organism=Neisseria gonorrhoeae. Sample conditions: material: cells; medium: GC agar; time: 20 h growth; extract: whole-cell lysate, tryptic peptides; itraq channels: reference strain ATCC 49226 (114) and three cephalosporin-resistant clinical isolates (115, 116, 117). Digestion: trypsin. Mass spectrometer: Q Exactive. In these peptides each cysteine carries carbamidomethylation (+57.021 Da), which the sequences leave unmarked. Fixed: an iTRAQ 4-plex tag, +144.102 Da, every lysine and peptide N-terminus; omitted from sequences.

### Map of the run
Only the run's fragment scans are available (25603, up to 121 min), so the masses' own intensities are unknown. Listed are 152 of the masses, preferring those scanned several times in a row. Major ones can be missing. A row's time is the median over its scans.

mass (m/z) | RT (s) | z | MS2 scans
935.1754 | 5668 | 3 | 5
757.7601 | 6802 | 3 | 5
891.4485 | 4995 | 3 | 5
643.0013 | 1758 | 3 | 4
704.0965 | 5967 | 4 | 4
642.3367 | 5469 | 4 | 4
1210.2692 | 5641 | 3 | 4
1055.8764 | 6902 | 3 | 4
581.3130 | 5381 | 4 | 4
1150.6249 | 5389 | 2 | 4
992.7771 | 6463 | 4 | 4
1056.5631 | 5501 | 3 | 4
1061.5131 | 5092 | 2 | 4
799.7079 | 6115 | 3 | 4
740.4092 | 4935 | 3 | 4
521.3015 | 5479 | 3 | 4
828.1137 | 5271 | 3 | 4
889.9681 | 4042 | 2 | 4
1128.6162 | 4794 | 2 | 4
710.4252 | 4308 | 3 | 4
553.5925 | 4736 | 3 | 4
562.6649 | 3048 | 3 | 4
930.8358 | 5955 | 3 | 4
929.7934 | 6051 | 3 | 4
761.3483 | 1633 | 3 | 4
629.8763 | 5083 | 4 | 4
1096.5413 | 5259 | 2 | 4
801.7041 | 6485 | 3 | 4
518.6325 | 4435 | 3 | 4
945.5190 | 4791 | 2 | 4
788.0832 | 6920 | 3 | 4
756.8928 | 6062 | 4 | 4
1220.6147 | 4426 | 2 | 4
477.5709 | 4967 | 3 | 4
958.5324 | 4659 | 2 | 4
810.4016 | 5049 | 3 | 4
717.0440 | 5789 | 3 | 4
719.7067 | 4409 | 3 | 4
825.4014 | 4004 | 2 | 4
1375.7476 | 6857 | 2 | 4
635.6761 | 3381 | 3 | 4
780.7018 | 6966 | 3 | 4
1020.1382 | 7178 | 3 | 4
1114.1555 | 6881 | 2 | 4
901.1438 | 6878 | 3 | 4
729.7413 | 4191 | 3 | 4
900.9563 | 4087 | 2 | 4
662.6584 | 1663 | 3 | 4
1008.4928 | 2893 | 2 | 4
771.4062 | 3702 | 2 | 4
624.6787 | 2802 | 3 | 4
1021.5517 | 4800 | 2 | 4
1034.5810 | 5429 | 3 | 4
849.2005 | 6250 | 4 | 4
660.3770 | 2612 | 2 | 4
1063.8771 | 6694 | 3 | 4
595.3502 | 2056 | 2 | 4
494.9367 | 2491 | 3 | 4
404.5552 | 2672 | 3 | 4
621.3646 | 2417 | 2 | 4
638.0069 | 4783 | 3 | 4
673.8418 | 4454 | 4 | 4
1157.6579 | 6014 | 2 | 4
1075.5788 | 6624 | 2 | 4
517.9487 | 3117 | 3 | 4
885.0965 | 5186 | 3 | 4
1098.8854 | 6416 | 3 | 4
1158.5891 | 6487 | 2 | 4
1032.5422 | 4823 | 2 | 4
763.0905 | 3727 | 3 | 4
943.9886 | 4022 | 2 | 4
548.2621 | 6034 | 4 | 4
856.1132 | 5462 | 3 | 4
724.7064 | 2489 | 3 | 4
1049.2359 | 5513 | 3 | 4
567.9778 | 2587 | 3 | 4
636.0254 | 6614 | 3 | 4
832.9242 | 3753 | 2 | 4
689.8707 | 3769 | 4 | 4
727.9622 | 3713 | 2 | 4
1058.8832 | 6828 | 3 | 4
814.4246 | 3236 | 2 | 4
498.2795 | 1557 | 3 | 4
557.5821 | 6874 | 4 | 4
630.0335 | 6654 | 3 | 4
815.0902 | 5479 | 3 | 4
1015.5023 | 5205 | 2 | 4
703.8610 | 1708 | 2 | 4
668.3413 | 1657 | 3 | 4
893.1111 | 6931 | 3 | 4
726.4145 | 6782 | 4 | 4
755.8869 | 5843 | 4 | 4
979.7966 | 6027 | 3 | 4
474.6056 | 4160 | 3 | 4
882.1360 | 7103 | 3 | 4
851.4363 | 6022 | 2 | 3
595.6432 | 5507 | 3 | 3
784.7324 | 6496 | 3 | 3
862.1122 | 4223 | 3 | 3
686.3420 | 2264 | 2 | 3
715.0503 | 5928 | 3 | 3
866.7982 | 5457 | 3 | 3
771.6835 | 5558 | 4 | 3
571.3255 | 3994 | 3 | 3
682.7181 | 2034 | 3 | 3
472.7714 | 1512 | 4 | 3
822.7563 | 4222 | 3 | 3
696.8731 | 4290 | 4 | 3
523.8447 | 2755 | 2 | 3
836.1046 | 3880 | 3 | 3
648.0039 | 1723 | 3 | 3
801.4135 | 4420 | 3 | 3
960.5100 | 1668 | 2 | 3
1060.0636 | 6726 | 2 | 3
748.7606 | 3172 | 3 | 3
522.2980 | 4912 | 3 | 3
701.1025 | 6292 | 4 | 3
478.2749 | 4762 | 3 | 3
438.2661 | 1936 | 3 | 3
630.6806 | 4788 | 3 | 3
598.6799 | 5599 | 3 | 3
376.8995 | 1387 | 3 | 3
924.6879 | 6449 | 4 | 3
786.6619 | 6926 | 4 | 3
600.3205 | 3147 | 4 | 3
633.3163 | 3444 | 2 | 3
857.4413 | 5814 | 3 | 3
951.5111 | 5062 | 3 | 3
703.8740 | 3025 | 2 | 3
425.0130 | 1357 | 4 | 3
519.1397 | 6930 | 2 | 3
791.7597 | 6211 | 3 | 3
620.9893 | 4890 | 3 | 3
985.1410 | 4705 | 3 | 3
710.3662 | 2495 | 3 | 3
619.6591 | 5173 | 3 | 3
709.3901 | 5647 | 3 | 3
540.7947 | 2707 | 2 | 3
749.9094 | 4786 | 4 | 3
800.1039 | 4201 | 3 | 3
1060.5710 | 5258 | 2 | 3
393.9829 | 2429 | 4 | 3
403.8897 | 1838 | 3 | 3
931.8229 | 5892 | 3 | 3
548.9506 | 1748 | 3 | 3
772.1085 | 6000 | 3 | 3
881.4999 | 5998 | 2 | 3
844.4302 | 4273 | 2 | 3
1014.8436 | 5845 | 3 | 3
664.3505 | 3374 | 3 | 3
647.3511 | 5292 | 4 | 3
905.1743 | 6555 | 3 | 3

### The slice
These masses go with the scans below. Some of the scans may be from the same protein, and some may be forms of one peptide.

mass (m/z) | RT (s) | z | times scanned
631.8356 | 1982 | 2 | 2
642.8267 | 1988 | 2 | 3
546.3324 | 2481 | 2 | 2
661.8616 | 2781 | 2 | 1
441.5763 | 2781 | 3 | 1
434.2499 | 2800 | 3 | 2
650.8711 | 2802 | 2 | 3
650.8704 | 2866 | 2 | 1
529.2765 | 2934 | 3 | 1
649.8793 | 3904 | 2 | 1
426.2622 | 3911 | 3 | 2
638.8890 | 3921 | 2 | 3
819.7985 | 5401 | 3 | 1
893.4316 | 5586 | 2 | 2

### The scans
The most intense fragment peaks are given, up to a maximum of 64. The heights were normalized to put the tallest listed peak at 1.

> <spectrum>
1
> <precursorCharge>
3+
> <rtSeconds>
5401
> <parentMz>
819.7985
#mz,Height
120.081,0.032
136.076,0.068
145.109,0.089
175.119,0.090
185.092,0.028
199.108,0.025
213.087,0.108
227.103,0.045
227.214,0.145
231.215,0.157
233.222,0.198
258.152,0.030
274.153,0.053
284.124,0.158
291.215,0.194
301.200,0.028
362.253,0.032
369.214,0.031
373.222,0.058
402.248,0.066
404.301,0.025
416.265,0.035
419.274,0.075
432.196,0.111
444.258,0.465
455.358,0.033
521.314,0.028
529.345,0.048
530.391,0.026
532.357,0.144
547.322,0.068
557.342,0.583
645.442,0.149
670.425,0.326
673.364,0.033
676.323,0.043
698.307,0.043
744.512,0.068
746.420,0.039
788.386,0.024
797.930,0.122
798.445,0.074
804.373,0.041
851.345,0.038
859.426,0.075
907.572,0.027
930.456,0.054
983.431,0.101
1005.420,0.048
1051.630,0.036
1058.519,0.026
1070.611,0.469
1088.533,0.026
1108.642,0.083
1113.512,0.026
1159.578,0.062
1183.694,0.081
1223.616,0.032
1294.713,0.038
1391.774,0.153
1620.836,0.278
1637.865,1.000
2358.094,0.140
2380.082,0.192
Fragment ions:
b4: 557.342
b3: 444.258
b5: 670.425
y1: 291.215
int(PEG): 284.124
y12: 1391.774
y4: 645.442
y3: 532.357
tag ion: 145.109
y9: 1108.642
y2: 419.274
imm. Y: 136.076
y5: 744.512
y2-NH3: 402.248
b2: 373.222
b1: 274.153
a4: 529.345
y11: 1294.713
y8: 1051.630
a3: 416.265
y6: 907.572
Leading candidate: EVAIIPEGLPDAGGSYVLLQK
Chance of being right: 0.99
Source protein: Peroxidase (yfeX, A0AB74ECZ5)

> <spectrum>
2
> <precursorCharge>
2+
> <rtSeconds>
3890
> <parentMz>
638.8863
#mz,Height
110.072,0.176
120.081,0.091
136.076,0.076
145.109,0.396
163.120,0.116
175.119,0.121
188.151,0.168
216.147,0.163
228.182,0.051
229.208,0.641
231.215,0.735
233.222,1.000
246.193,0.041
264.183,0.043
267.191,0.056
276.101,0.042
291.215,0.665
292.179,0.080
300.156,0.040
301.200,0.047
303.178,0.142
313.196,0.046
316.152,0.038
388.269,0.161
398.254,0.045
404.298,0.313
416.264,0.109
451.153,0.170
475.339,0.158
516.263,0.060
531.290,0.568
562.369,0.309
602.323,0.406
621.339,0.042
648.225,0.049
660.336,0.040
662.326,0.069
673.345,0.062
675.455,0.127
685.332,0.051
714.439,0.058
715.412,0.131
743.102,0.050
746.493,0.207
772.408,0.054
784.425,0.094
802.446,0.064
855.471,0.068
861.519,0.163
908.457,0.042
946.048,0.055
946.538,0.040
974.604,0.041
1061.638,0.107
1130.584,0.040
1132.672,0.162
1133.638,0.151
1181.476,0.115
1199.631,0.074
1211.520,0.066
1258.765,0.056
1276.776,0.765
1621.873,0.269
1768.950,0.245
Fragment ions:
precursor: 1276.776
y1: 291.215
b4: 531.290
b5: 602.323
tag ion: 145.109
y2: 404.298
y4: 562.369
y6: 746.493
a1: 188.151
b1: 216.147
y7: 861.519
a3: 388.269
y3: 475.339
b2: 303.178
b6: 715.412
y5: 675.455
b3: 416.264
y9: 1061.638
b7-H2O: 784.425
b8-H2O: 855.471
b7: 802.446
b3-H2O: 398.254
y8: 974.604
int(LDA): 300.156
int(SLD): 316.152
Leading candidate: ASLDALSALK
Chance of being right: 0.99
Source protein: Peroxidase (yfeX, A0AB74ECZ5)

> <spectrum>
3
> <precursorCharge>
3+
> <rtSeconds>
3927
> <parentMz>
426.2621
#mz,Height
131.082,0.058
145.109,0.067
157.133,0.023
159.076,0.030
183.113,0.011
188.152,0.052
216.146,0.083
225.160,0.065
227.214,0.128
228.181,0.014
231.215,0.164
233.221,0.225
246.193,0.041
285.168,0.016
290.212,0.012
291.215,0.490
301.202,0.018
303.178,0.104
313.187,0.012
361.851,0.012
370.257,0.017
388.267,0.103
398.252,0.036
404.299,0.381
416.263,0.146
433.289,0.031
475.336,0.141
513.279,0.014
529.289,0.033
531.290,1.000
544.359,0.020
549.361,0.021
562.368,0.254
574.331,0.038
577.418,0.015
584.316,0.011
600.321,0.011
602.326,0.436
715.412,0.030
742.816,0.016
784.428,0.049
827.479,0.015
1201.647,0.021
Same neutral mass as scan 2, at another charge. Recurring here: scan 2's b3, b4, b5, b6, y1, y2, y3 and y4.
Fragment ions:
b4: 531.290
y1: 291.215
b5: 602.326
y2: 404.299
y4: 562.368
b3: 416.263
y3: 475.336
b2: 303.178
a3: 388.267
b1: 216.146
tag ion: 145.109
int(SA-CO): 131.082
a1: 188.152
b7-H2O: 784.428
a5: 574.331
b3-H2O: 398.252
b6: 715.412
int(SA): 159.076
y4-H2O: 544.359
b2-H2O: 285.168
b4-H2O: 513.279
b5-H2O: 584.316
Leading candidate: ASLDALSALK
Chance of being right: 0.99
Source protein: Peroxidase (yfeX, A0AB74ECZ5)

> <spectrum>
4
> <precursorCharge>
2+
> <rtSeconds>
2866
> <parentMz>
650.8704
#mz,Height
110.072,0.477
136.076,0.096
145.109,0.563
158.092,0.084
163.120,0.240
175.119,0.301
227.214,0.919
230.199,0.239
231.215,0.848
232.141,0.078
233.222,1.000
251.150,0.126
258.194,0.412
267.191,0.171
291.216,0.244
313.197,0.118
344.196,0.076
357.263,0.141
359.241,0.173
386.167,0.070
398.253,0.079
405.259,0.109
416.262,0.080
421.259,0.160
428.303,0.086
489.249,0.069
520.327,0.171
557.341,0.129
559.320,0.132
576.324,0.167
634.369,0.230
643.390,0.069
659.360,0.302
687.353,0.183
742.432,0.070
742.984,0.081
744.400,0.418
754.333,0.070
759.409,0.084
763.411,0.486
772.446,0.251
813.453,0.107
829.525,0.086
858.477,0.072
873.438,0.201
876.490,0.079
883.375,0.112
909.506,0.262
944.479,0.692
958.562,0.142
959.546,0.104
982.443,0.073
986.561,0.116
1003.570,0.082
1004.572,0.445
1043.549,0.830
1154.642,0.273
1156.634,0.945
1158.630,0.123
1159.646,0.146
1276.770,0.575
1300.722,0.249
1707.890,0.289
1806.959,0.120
Fragment ions:
y10: 1043.549
y9: 944.479
tag ion: 145.109
y7: 744.400
b1: 258.194
y1: 175.119
a1: 230.199
y8: 873.438
y3: 359.241
b2: 357.263
y5: 559.320
b4: 557.341
b7: 813.453
b3: 428.303
y1-NH3: 158.092
int(AEAN): 386.167
Leading candidate: LVAEANAEAIR
Chance of being right: 0.99
Source protein: GNA1220 (gna1220, Q9K2T7)

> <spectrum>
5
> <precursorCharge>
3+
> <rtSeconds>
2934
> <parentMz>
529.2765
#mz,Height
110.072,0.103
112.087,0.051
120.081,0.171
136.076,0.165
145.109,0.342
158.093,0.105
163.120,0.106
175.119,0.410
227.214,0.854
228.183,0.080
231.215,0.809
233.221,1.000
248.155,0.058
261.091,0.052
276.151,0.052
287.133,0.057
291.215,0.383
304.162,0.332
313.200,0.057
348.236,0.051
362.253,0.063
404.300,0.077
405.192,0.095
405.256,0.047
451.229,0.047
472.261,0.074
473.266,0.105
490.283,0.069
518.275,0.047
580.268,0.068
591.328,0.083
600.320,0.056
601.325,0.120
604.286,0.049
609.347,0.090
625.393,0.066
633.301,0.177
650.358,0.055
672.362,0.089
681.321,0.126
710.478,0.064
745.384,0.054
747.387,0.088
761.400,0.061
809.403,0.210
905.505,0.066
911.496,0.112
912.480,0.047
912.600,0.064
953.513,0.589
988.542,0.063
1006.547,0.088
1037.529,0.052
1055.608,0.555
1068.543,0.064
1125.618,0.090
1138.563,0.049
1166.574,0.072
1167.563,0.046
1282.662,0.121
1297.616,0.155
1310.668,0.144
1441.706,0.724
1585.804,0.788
Fragment ions:
precursor: 1585.804
y6: 953.513
y1: 175.119
tag ion: 145.109
y2: 304.162
b4: 633.301
imm. F: 120.081
y9: 1310.668
y5: 681.321
b8: 1282.662
y1-NH3: 158.093
b2: 405.192
b6: 1006.547
y8^2: 591.328
a3: 490.283
y4: 580.268
b5: 905.505
y7: 1068.543
b6-H2O: 988.542
a1: 248.155
y2-NH3: 287.133
int(KTFE): 650.358
b1: 276.151
imm. R-NH3: 112.087
b3: 518.275
Leading candidate: MELDKTFEER
Chance of being right: 0.99
Source protein: GNA1220 (gna1220, Q9K2T7)

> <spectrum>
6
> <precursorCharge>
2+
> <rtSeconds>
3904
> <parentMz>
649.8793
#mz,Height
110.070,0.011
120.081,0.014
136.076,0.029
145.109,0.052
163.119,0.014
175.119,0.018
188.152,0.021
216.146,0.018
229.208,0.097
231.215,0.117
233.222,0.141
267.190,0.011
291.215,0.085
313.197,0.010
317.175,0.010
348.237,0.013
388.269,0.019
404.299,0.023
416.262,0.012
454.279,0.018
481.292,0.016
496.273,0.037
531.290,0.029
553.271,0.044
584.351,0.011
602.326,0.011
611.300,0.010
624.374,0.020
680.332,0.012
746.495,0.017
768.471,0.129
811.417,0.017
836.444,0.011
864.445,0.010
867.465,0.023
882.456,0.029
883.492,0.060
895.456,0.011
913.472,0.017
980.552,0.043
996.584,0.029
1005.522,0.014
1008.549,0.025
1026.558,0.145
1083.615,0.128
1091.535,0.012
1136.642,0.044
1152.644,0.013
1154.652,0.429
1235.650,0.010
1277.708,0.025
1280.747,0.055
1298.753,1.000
Fragment ions: none
Leading candidate: not identified

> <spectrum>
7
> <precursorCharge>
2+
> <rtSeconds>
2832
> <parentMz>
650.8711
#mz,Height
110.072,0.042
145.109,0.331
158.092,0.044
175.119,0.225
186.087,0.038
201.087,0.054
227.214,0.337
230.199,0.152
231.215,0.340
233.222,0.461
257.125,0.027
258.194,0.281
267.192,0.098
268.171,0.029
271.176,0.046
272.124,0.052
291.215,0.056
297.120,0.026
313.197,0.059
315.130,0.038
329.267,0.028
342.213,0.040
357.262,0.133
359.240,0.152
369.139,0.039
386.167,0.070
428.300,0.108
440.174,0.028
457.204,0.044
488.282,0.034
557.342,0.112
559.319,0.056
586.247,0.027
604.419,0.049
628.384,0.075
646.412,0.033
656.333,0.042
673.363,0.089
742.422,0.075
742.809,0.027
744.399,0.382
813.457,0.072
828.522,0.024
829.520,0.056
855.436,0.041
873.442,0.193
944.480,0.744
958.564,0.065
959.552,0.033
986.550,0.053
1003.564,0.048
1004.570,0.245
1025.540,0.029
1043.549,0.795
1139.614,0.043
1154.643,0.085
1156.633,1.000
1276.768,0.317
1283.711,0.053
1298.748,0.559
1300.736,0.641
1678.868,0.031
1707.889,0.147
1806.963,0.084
Same precursor as scan 4. The peaks in common include that scan's b7, y1, y3, y5, y7, y8, y9 and y10.
Fragment ions:
y10: 1043.549
y9: 944.480
precursor: 1300.736
y7: 744.399
tag ion: 145.109
b1: 258.194
y1: 175.119
y8: 873.442
a1: 230.199
y3: 359.240
b2: 357.262
b4: 557.342
b3: 428.300
y6: 673.363
b5: 628.384
b6: 742.422
b7: 813.457
int(AEAN): 386.167
y5: 559.319
int(AE): 201.087
int(AEA): 272.124
y2-NH3: 271.176
y1-NH3: 158.092
y6-NH3: 656.333
y8-H2O: 855.436
y3-NH3: 342.213
int(AN): 186.087
int(EAN): 315.130
y4: 488.282
y10-H2O: 1025.540
a2: 329.267
int(ANA): 257.125
int(EAN-H2O): 297.120
Leading candidate: LVAEANAEAIR
Chance of being right: 0.99
Source protein: GNA1220 (gna1220, Q9K2T7)

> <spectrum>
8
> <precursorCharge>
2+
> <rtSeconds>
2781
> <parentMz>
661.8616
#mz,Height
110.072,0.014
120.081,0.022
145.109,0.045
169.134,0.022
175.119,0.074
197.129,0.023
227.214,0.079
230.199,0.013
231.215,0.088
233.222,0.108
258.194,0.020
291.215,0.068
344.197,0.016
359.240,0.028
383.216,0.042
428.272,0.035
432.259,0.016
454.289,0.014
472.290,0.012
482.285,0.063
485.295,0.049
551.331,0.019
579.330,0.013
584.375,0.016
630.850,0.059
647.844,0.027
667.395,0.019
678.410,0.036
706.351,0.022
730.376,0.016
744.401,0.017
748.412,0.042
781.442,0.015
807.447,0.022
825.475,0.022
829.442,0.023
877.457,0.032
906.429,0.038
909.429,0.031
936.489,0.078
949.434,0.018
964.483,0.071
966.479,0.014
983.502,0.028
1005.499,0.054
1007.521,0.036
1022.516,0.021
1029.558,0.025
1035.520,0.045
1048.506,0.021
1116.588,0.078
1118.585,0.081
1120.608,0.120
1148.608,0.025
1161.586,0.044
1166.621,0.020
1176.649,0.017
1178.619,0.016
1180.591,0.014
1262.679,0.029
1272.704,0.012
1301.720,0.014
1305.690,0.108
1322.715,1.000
Fragment ions:
precursor: 1322.715
a10: 1120.608
a8: 936.489
y1: 175.119
b8: 964.483
tag ion: 145.109
b9: 1035.520
a9: 1007.521
y3: 359.240
b10: 1148.608
y10-NH3: 1048.506
b1: 258.194
a4: 551.331
y9-NH3: 949.434
y7: 744.401
a1: 230.199
b4: 579.330
Leading candidate: LVAEANAEAIR with a sodium ion in place of a proton (+21.982 Da) (unlocalised)
Chance of being right: 0.40
Source protein: GNA1220 (gna1220, Q9K2T7), if the peptide is right

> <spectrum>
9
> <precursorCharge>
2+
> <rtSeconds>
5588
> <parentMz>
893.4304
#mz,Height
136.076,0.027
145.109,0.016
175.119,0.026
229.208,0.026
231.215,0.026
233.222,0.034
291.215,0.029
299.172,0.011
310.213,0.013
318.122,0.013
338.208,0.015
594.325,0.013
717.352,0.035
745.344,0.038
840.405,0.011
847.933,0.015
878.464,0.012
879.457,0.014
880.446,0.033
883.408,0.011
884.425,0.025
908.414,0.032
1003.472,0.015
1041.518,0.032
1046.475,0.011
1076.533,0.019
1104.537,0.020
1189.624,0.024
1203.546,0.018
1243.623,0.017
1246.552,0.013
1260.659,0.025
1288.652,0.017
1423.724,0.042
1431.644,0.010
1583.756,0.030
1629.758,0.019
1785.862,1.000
Fragment ions:
precursor: 1785.862
b12-H2O^2: 717.352
imm. Y: 136.076
y1: 175.119
a11: 1260.659
precursor-H2O^2: 884.425
b11: 1288.652
tag ion: 145.109
y2-NH3: 318.122
Leading candidate: ISGEHGLMFTAYCR
Chance of being right: 0.60
Source protein: Peroxidase (yfeX, A0AB74ECZ5), if the peptide is right

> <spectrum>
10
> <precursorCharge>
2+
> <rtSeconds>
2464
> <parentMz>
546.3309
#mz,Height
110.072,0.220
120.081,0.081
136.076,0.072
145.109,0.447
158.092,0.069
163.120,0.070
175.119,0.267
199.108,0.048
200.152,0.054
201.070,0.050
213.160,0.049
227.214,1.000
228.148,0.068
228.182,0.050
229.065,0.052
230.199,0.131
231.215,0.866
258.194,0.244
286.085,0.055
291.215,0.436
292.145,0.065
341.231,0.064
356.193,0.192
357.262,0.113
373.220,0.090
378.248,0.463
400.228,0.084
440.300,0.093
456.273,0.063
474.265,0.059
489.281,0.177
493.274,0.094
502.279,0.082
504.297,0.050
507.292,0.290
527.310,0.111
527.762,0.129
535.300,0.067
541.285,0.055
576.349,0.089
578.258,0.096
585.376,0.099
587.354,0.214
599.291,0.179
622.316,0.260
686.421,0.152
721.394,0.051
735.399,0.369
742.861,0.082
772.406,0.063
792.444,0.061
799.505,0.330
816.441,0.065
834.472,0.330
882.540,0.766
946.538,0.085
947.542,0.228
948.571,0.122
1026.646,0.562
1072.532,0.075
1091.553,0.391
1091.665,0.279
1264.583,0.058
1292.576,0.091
Fragment ions:
y2: 378.248
tag ion: 145.109
y1: 291.215
y5: 735.399
y6: 834.472
y3: 507.292
y4: 622.316
b1: 258.194
y3-H2O: 489.281
a1: 230.199
b2: 357.262
b4: 585.376
Leading candidate: LVLDESK
Chance of being right: 0.99
Source protein: Peptidyl-prolyl cis-trans isomerase (ppiA, A0A1D3J252)
Likely also present: M(+15.99)LVLTPTR/2 at m/z 545.83, with y1 175.119, y3 373.220, y4 474.265, b3 504.297, y5 587.354, y6 686.421, y7 799.505

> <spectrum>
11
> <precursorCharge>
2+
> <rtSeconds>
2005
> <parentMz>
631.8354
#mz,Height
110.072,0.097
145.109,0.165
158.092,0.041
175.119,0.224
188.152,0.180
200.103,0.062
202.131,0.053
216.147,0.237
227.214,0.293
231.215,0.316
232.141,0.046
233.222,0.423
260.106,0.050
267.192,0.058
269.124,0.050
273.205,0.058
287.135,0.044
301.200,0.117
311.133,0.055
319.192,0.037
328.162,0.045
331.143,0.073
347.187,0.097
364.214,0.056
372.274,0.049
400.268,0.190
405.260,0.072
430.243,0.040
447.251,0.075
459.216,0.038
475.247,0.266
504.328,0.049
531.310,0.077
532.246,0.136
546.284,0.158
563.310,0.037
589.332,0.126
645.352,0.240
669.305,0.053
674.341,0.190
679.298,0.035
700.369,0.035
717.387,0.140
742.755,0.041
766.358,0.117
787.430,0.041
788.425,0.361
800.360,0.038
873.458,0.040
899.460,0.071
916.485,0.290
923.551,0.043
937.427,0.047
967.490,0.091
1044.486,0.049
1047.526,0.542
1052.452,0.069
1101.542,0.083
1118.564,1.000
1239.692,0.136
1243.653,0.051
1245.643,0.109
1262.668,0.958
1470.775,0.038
Fragment ions:
precursor: 1262.668
y9: 1047.526
y7: 788.425
y8: 916.485
b3: 475.247
b1: 216.147
y1: 175.119
b5: 674.341
a1: 188.152
tag ion: 145.109
b4: 546.284
y6: 717.387
y5: 589.332
b2: 347.187
a3: 447.251
int(MQA): 331.143
y8-NH3: 899.460
int(QAQ): 328.162
y2-NH3: 287.135
b6: 787.430
y1-NH3: 158.092
y4-NH3: 459.216
a2: 319.192
y6-NH3: 700.369
Leading candidate: AMQAQITAER
Chance of being right: 0.99
Source protein: GNA1220 (gna1220, Q9K2T7)

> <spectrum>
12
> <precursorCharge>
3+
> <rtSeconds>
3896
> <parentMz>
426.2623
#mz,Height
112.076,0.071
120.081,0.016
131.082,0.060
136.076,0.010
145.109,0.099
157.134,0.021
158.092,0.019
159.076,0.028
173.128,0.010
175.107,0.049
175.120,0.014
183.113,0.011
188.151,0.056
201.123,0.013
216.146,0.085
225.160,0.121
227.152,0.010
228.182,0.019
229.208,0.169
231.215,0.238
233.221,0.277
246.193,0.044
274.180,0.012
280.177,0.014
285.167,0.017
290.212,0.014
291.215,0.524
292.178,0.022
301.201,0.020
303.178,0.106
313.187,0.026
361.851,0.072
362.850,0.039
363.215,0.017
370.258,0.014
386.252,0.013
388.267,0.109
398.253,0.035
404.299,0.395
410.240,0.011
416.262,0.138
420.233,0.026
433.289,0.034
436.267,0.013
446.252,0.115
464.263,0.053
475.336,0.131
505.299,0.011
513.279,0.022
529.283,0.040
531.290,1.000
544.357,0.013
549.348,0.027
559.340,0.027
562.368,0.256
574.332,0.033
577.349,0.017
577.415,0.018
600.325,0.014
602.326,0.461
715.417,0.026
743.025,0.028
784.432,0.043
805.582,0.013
Same precursor as scan 3. The peaks in common include that scan's b3, b4, b5, b6, y1, y2, y3 and y4.
Fragment ions:
b4: 531.290
y1: 291.215
b5: 602.326
y2: 404.299
y4: 562.368
b3: 416.262
y3: 475.336
a3: 388.267
b2: 303.178
tag ion: 145.109
b1: 216.146
int(SA-CO): 131.082
a1: 188.151
b7-H2O: 784.432
b3-H2O: 398.253
a5: 574.332
int(SA): 159.076
b6: 715.417
b4-H2O: 513.279
b2-H2O: 285.167
y4-H2O: 544.357
int(SL): 201.123
int(SL-H2O): 183.113
int(SL-CO): 173.128
Leading candidate: ASLDALSALK
Chance of being right: 0.99
Source protein: Peroxidase (yfeX, A0AB74ECZ5)

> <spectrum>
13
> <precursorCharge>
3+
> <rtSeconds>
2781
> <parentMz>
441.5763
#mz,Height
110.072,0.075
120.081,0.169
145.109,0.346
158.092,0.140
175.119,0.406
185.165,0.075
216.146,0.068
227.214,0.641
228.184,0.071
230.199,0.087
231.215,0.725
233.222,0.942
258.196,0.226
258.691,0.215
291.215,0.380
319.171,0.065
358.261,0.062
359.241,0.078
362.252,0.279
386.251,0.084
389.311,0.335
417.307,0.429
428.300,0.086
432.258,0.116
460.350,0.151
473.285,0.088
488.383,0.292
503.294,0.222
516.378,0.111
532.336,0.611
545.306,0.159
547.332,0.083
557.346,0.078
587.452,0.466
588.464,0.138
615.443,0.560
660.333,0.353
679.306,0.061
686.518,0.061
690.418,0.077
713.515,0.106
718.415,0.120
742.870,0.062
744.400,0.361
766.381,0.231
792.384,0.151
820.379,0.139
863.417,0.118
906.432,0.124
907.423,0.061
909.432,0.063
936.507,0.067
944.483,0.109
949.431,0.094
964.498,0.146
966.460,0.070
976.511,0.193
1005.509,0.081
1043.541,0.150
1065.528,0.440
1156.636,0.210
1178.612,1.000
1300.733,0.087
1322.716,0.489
Fragment ions:
precursor: 1322.716
y10: 1065.528
y1: 175.119
y7: 744.400
tag ion: 145.109
b1: 258.196
b8: 964.498
y1-NH3: 158.092
y9-NH3: 949.431
a1: 230.199
b3: 428.300
y3: 359.241
y9: 966.460
Leading candidate: LVAEANAEAIR with a sodium ion in place of a proton (+21.982 Da); the site is not settled
Chance of being right: 0.40
Source protein: GNA1220 (gna1220, Q9K2T7), if the peptide is right

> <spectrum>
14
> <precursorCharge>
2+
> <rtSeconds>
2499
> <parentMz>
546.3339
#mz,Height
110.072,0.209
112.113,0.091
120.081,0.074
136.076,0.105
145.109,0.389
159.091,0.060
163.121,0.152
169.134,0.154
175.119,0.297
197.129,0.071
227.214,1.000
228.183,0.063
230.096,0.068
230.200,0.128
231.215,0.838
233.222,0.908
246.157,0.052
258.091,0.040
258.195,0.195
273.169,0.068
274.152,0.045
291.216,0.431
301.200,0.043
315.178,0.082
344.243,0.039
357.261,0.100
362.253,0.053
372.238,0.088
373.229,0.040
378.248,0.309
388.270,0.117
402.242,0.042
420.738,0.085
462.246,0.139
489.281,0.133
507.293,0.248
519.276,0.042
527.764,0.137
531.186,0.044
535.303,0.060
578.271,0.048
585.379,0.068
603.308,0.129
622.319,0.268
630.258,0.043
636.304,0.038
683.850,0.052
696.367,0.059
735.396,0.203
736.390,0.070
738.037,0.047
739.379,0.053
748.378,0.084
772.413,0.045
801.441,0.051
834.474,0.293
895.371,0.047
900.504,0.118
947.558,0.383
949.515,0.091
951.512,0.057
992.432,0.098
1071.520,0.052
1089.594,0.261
Same precursor as scan 10. Recurring here: scan 10's b2, b4, y1, y2, y3, y4, y5 and y6.
Fragment ions:
y1: 291.216
tag ion: 145.109
y2: 378.248
y6: 834.474
y4: 622.319
y3: 507.293
y5: 735.396
b1: 258.195
y3-H2O: 489.281
a1: 230.200
b2: 357.261
b4: 585.379
b6: 801.441
Leading candidate: LVLDESK
Chance of being right: 0.99
Source protein: Peptidyl-prolyl cis-trans isomerase (ppiA, A0A1D3J252)

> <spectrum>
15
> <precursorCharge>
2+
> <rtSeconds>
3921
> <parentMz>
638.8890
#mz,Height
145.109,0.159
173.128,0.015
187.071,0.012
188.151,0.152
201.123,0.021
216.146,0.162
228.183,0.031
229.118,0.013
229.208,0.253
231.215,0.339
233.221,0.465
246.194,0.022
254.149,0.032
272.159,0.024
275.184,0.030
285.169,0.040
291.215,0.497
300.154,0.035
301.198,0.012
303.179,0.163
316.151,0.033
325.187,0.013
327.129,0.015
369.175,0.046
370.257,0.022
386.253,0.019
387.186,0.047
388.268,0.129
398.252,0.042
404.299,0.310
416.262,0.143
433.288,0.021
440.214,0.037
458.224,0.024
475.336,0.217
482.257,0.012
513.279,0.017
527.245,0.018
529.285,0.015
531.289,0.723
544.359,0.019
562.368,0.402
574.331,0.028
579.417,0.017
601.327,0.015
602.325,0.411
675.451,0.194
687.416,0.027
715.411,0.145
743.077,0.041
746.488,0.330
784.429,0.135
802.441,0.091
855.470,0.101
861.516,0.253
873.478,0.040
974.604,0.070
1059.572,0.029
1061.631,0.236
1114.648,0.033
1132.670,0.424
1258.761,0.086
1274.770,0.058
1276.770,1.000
The same neutral mass as scan 3, in a different charge state and at about the same time. Shared peaks include scan 3's b3, b4, b5, b6, y1, y2, y3 and y4.
Fragment ions:
precursor: 1276.770
b4: 531.289
y1: 291.215
b5: 602.325
y4: 562.368
y6: 746.488
y2: 404.299
y7: 861.516
y9: 1061.631
y3: 475.336
y5: 675.451
b2: 303.179
b1: 216.146
tag ion: 145.109
a1: 188.151
b6: 715.411
b3: 416.262
b7-H2O: 784.429
a3: 388.268
b8-H2O: 855.470
b7: 802.441
y8: 974.604
int(SLDA): 387.186
b3-H2O: 398.252
b8: 873.478
b2-H2O: 285.169
int(LDA): 300.154
int(SLD): 316.151
int(ALS-H2O): 254.149
a2: 275.184
a5: 574.331
a6: 687.416
int(ALS): 272.159
int(SL): 201.123
y4-H2O: 544.359
b4-H2O: 513.279
int(SL-CO): 173.128
int(LD): 229.118
int(DA): 187.071
Leading candidate: ASLDALSALK
Chance of being right: 0.99
Source protein: Peroxidase (yfeX, A0AB74ECZ5)

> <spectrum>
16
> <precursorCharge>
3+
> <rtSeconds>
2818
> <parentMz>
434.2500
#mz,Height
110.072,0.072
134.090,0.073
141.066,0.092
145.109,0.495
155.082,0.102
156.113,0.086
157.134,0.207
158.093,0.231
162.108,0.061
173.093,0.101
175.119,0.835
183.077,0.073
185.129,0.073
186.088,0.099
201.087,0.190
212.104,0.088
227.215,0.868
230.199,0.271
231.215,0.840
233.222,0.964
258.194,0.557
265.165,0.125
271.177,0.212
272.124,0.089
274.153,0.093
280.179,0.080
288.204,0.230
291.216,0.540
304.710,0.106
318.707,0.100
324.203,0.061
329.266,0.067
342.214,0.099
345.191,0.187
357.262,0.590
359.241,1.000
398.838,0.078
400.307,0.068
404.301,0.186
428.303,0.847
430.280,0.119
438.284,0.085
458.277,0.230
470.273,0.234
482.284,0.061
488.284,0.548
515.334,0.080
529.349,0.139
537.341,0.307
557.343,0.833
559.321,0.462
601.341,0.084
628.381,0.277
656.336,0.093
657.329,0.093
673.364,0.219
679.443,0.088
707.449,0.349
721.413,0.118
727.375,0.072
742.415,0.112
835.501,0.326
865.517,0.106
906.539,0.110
Same neutral mass as scan 7, at another charge and at about the same time. Shared peaks include that scan's b3, b4, b5, y1, y3, y4, y5 and y6.
Fragment ions:
y3: 359.241
b3: 428.303
y1: 175.119
b4: 557.343
b2: 357.262
b1: 258.194
y4: 488.284
tag ion: 145.109
y5: 559.321
b5: 628.381
a1: 230.199
y4-H2O: 470.273
y1-NH3: 158.093
y2: 288.204
y6: 673.364
y2-NH3: 271.177
int(AI-CO): 157.134
int(AE): 201.087
a4: 529.349
int(AE-CO): 173.093
y3-NH3: 342.214
int(AN): 186.088
y6-NH3: 656.336
int(AEA): 272.124
int(AI): 185.129
int(AE-H2O): 183.077
y7-NH3: 727.375
a3: 400.307
a2: 329.266
Leading candidate: LVAEANAEAIR
Chance of being right: 0.99
Source protein: GNA1220 (gna1220, Q9K2T7)

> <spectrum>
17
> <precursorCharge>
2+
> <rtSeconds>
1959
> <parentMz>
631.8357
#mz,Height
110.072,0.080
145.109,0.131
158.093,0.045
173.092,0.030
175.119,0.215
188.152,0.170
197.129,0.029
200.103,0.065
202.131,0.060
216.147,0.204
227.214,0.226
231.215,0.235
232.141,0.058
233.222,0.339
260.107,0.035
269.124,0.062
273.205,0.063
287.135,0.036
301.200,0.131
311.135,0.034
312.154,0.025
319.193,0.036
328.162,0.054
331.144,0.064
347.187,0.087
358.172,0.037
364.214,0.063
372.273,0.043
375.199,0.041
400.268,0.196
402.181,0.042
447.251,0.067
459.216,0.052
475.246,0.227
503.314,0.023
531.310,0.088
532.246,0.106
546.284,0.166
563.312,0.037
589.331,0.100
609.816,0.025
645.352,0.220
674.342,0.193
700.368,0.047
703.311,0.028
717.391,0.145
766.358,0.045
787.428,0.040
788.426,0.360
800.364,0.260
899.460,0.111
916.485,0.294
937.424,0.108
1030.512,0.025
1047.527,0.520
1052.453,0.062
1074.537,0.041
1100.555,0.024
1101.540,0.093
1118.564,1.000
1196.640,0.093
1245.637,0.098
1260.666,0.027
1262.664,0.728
The same precursor as scan 11. The peaks in common include that scan's b5, b6, y1, y5, y6, y7, y8 and y9.
Fragment ions:
precursor: 1262.664
y9: 1047.527
y7: 788.426
y8: 916.485
b3: 475.246
y1: 175.119
b1: 216.147
b5: 674.342
a1: 188.152
b4: 546.284
y6: 717.391
tag ion: 145.109
y8-NH3: 899.460
y5: 589.331
b2: 347.187
a3: 447.251
int(MQA): 331.144
int(QAQ): 328.162
y4-NH3: 459.216
y6-NH3: 700.368
y1-NH3: 158.093
y3: 375.199
b6: 787.428
y3-NH3: 358.172
y2-NH3: 287.135
a2: 319.193
Leading candidate: AMQAQITAER
Chance of being right: 0.99
Source protein: GNA1220 (gna1220, Q9K2T7)

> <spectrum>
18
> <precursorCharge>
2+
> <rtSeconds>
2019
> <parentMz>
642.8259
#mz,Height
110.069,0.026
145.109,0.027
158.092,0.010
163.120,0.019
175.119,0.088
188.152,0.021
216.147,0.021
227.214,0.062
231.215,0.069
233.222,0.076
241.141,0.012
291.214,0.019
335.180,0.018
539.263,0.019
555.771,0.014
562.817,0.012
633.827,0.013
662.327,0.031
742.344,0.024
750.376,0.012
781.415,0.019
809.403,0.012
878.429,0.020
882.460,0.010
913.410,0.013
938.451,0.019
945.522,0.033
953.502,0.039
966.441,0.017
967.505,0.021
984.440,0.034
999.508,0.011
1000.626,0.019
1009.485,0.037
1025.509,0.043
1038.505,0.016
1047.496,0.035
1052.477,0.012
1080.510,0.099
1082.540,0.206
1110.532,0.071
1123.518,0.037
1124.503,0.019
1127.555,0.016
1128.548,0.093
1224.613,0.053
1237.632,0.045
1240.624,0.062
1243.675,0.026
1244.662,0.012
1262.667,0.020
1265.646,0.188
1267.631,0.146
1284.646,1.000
Fragment ions:
precursor: 1284.646
a9: 1082.540
y1: 175.119
b9: 1110.532
tag ion: 145.109
b1: 216.147
a1: 188.152
y8: 938.451
precursor-H2O^2: 633.827
y9-NH3: 1052.477
y1-NH3: 158.092
Leading candidate: AMQAQITAER with a sodium ion in place of a proton (+21.982 Da) (unlocalised)
Chance of being right: 0.35
Source protein: GNA1220 (gna1220, Q9K2T7), if the peptide is right

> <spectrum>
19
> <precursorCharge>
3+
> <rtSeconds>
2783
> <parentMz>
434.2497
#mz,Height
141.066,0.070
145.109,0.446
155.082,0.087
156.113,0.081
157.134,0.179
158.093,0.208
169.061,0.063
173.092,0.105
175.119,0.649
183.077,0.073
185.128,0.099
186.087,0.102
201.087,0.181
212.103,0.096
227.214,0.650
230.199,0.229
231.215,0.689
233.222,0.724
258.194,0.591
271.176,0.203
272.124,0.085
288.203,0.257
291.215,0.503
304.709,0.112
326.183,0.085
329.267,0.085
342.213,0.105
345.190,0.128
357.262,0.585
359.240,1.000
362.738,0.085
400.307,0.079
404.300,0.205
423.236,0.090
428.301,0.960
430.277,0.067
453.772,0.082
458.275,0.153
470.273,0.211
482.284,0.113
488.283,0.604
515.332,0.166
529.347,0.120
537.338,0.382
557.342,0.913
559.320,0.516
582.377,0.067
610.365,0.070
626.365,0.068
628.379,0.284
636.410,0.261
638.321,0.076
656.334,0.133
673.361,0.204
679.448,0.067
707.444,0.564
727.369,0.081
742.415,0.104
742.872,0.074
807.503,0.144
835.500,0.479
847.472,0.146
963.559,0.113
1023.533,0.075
The same neutral mass as scan 7, at another charge. Shared peaks include scan 7's b4, b5, b6, y1, y3, y4, y5 and y6.
Fragment ions:
y3: 359.240
b3: 428.301
b4: 557.342
y1: 175.119
y4: 488.283
b1: 258.194
b2: 357.262
y5: 559.320
tag ion: 145.109
b5: 628.379
y2: 288.203
a1: 230.199
y4-H2O: 470.273
y1-NH3: 158.093
y6: 673.361
y2-NH3: 271.176
int(AE): 201.087
int(AI-CO): 157.134
y6-NH3: 656.334
a4: 529.347
int(AE-CO): 173.092
y3-NH3: 342.213
b6: 742.415
int(AN): 186.087
int(AI): 185.128
int(AEA): 272.124
a2: 329.267
y7-NH3: 727.369
a3: 400.307
int(AE-H2O): 183.077
b5-H2O: 610.365
Leading candidate: LVAEANAEAIR
Chance of being right: 0.99
Source protein: GNA1220 (gna1220, Q9K2T7)
Likely also present: RVHVAQAGLEQLK/4 at m/z 435.01, with y1 291.215, y2 404.300, b3 537.338, b4 636.410, b5 707.444, b6 835.500, b8 963.559

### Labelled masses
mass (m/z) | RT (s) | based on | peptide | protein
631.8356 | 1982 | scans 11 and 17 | AMQAQITAER | GNA1220 (Q9K2T7)
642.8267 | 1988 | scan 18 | AMQAQITAER with a sodium ion in place of a proton (+21.982 Da); the site is not settled (only a guess) | GNA1220 (Q9K2T7), if the peptide is right
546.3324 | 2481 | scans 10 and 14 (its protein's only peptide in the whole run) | LVLDESK | ppiA (rests on one peptide)
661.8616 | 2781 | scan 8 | LVAEANAEAIR + a sodium ion in place of a proton (+21.982 Da) (site open) (only a guess) | GNA1220 (Q9K2T7), if the peptide is right
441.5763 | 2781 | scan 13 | LVAEANAEAIR + a sodium ion in place of a proton (+21.982 Da) (site open) (only a guess) | GNA1220 (Q9K2T7), if the peptide is right
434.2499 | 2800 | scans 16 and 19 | LVAEANAEAIR | GNA1220 (Q9K2T7)
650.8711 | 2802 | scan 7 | LVAEANAEAIR | GNA1220 (Q9K2T7)
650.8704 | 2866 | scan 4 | LVAEANAEAIR | GNA1220 (Q9K2T7)
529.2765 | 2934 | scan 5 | MELDKTFEER | GNA1220 (Q9K2T7)
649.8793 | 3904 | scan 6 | unassigned | -
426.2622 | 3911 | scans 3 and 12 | ASLDALSALK | yfeX
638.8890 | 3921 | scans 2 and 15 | ASLDALSALK | yfeX
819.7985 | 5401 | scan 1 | EVAIIPEGLPDAGGSYVLLQK | yfeX
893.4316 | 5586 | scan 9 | ISGEHGLMFTAYCR (uncertain) | yfeX, if the peptide is right

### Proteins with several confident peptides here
- Scans 1, 2, 3, 12 and 15: 2 peptides of Peroxidase (yfeX, A0AB74ECZ5). These scans cover residues 97-106 and 217-237 of its 362 residues. Scan 9 may belong here too.
- Scans 4, 5, 7, 11, 16, 17 and 19: 3 peptides of GNA1220 (gna1220, Q9K2T7). These scans cover residues 122-131, 170-179 and 241-251 of its 315 residues. Scans 8, 13 and 18 may belong here too.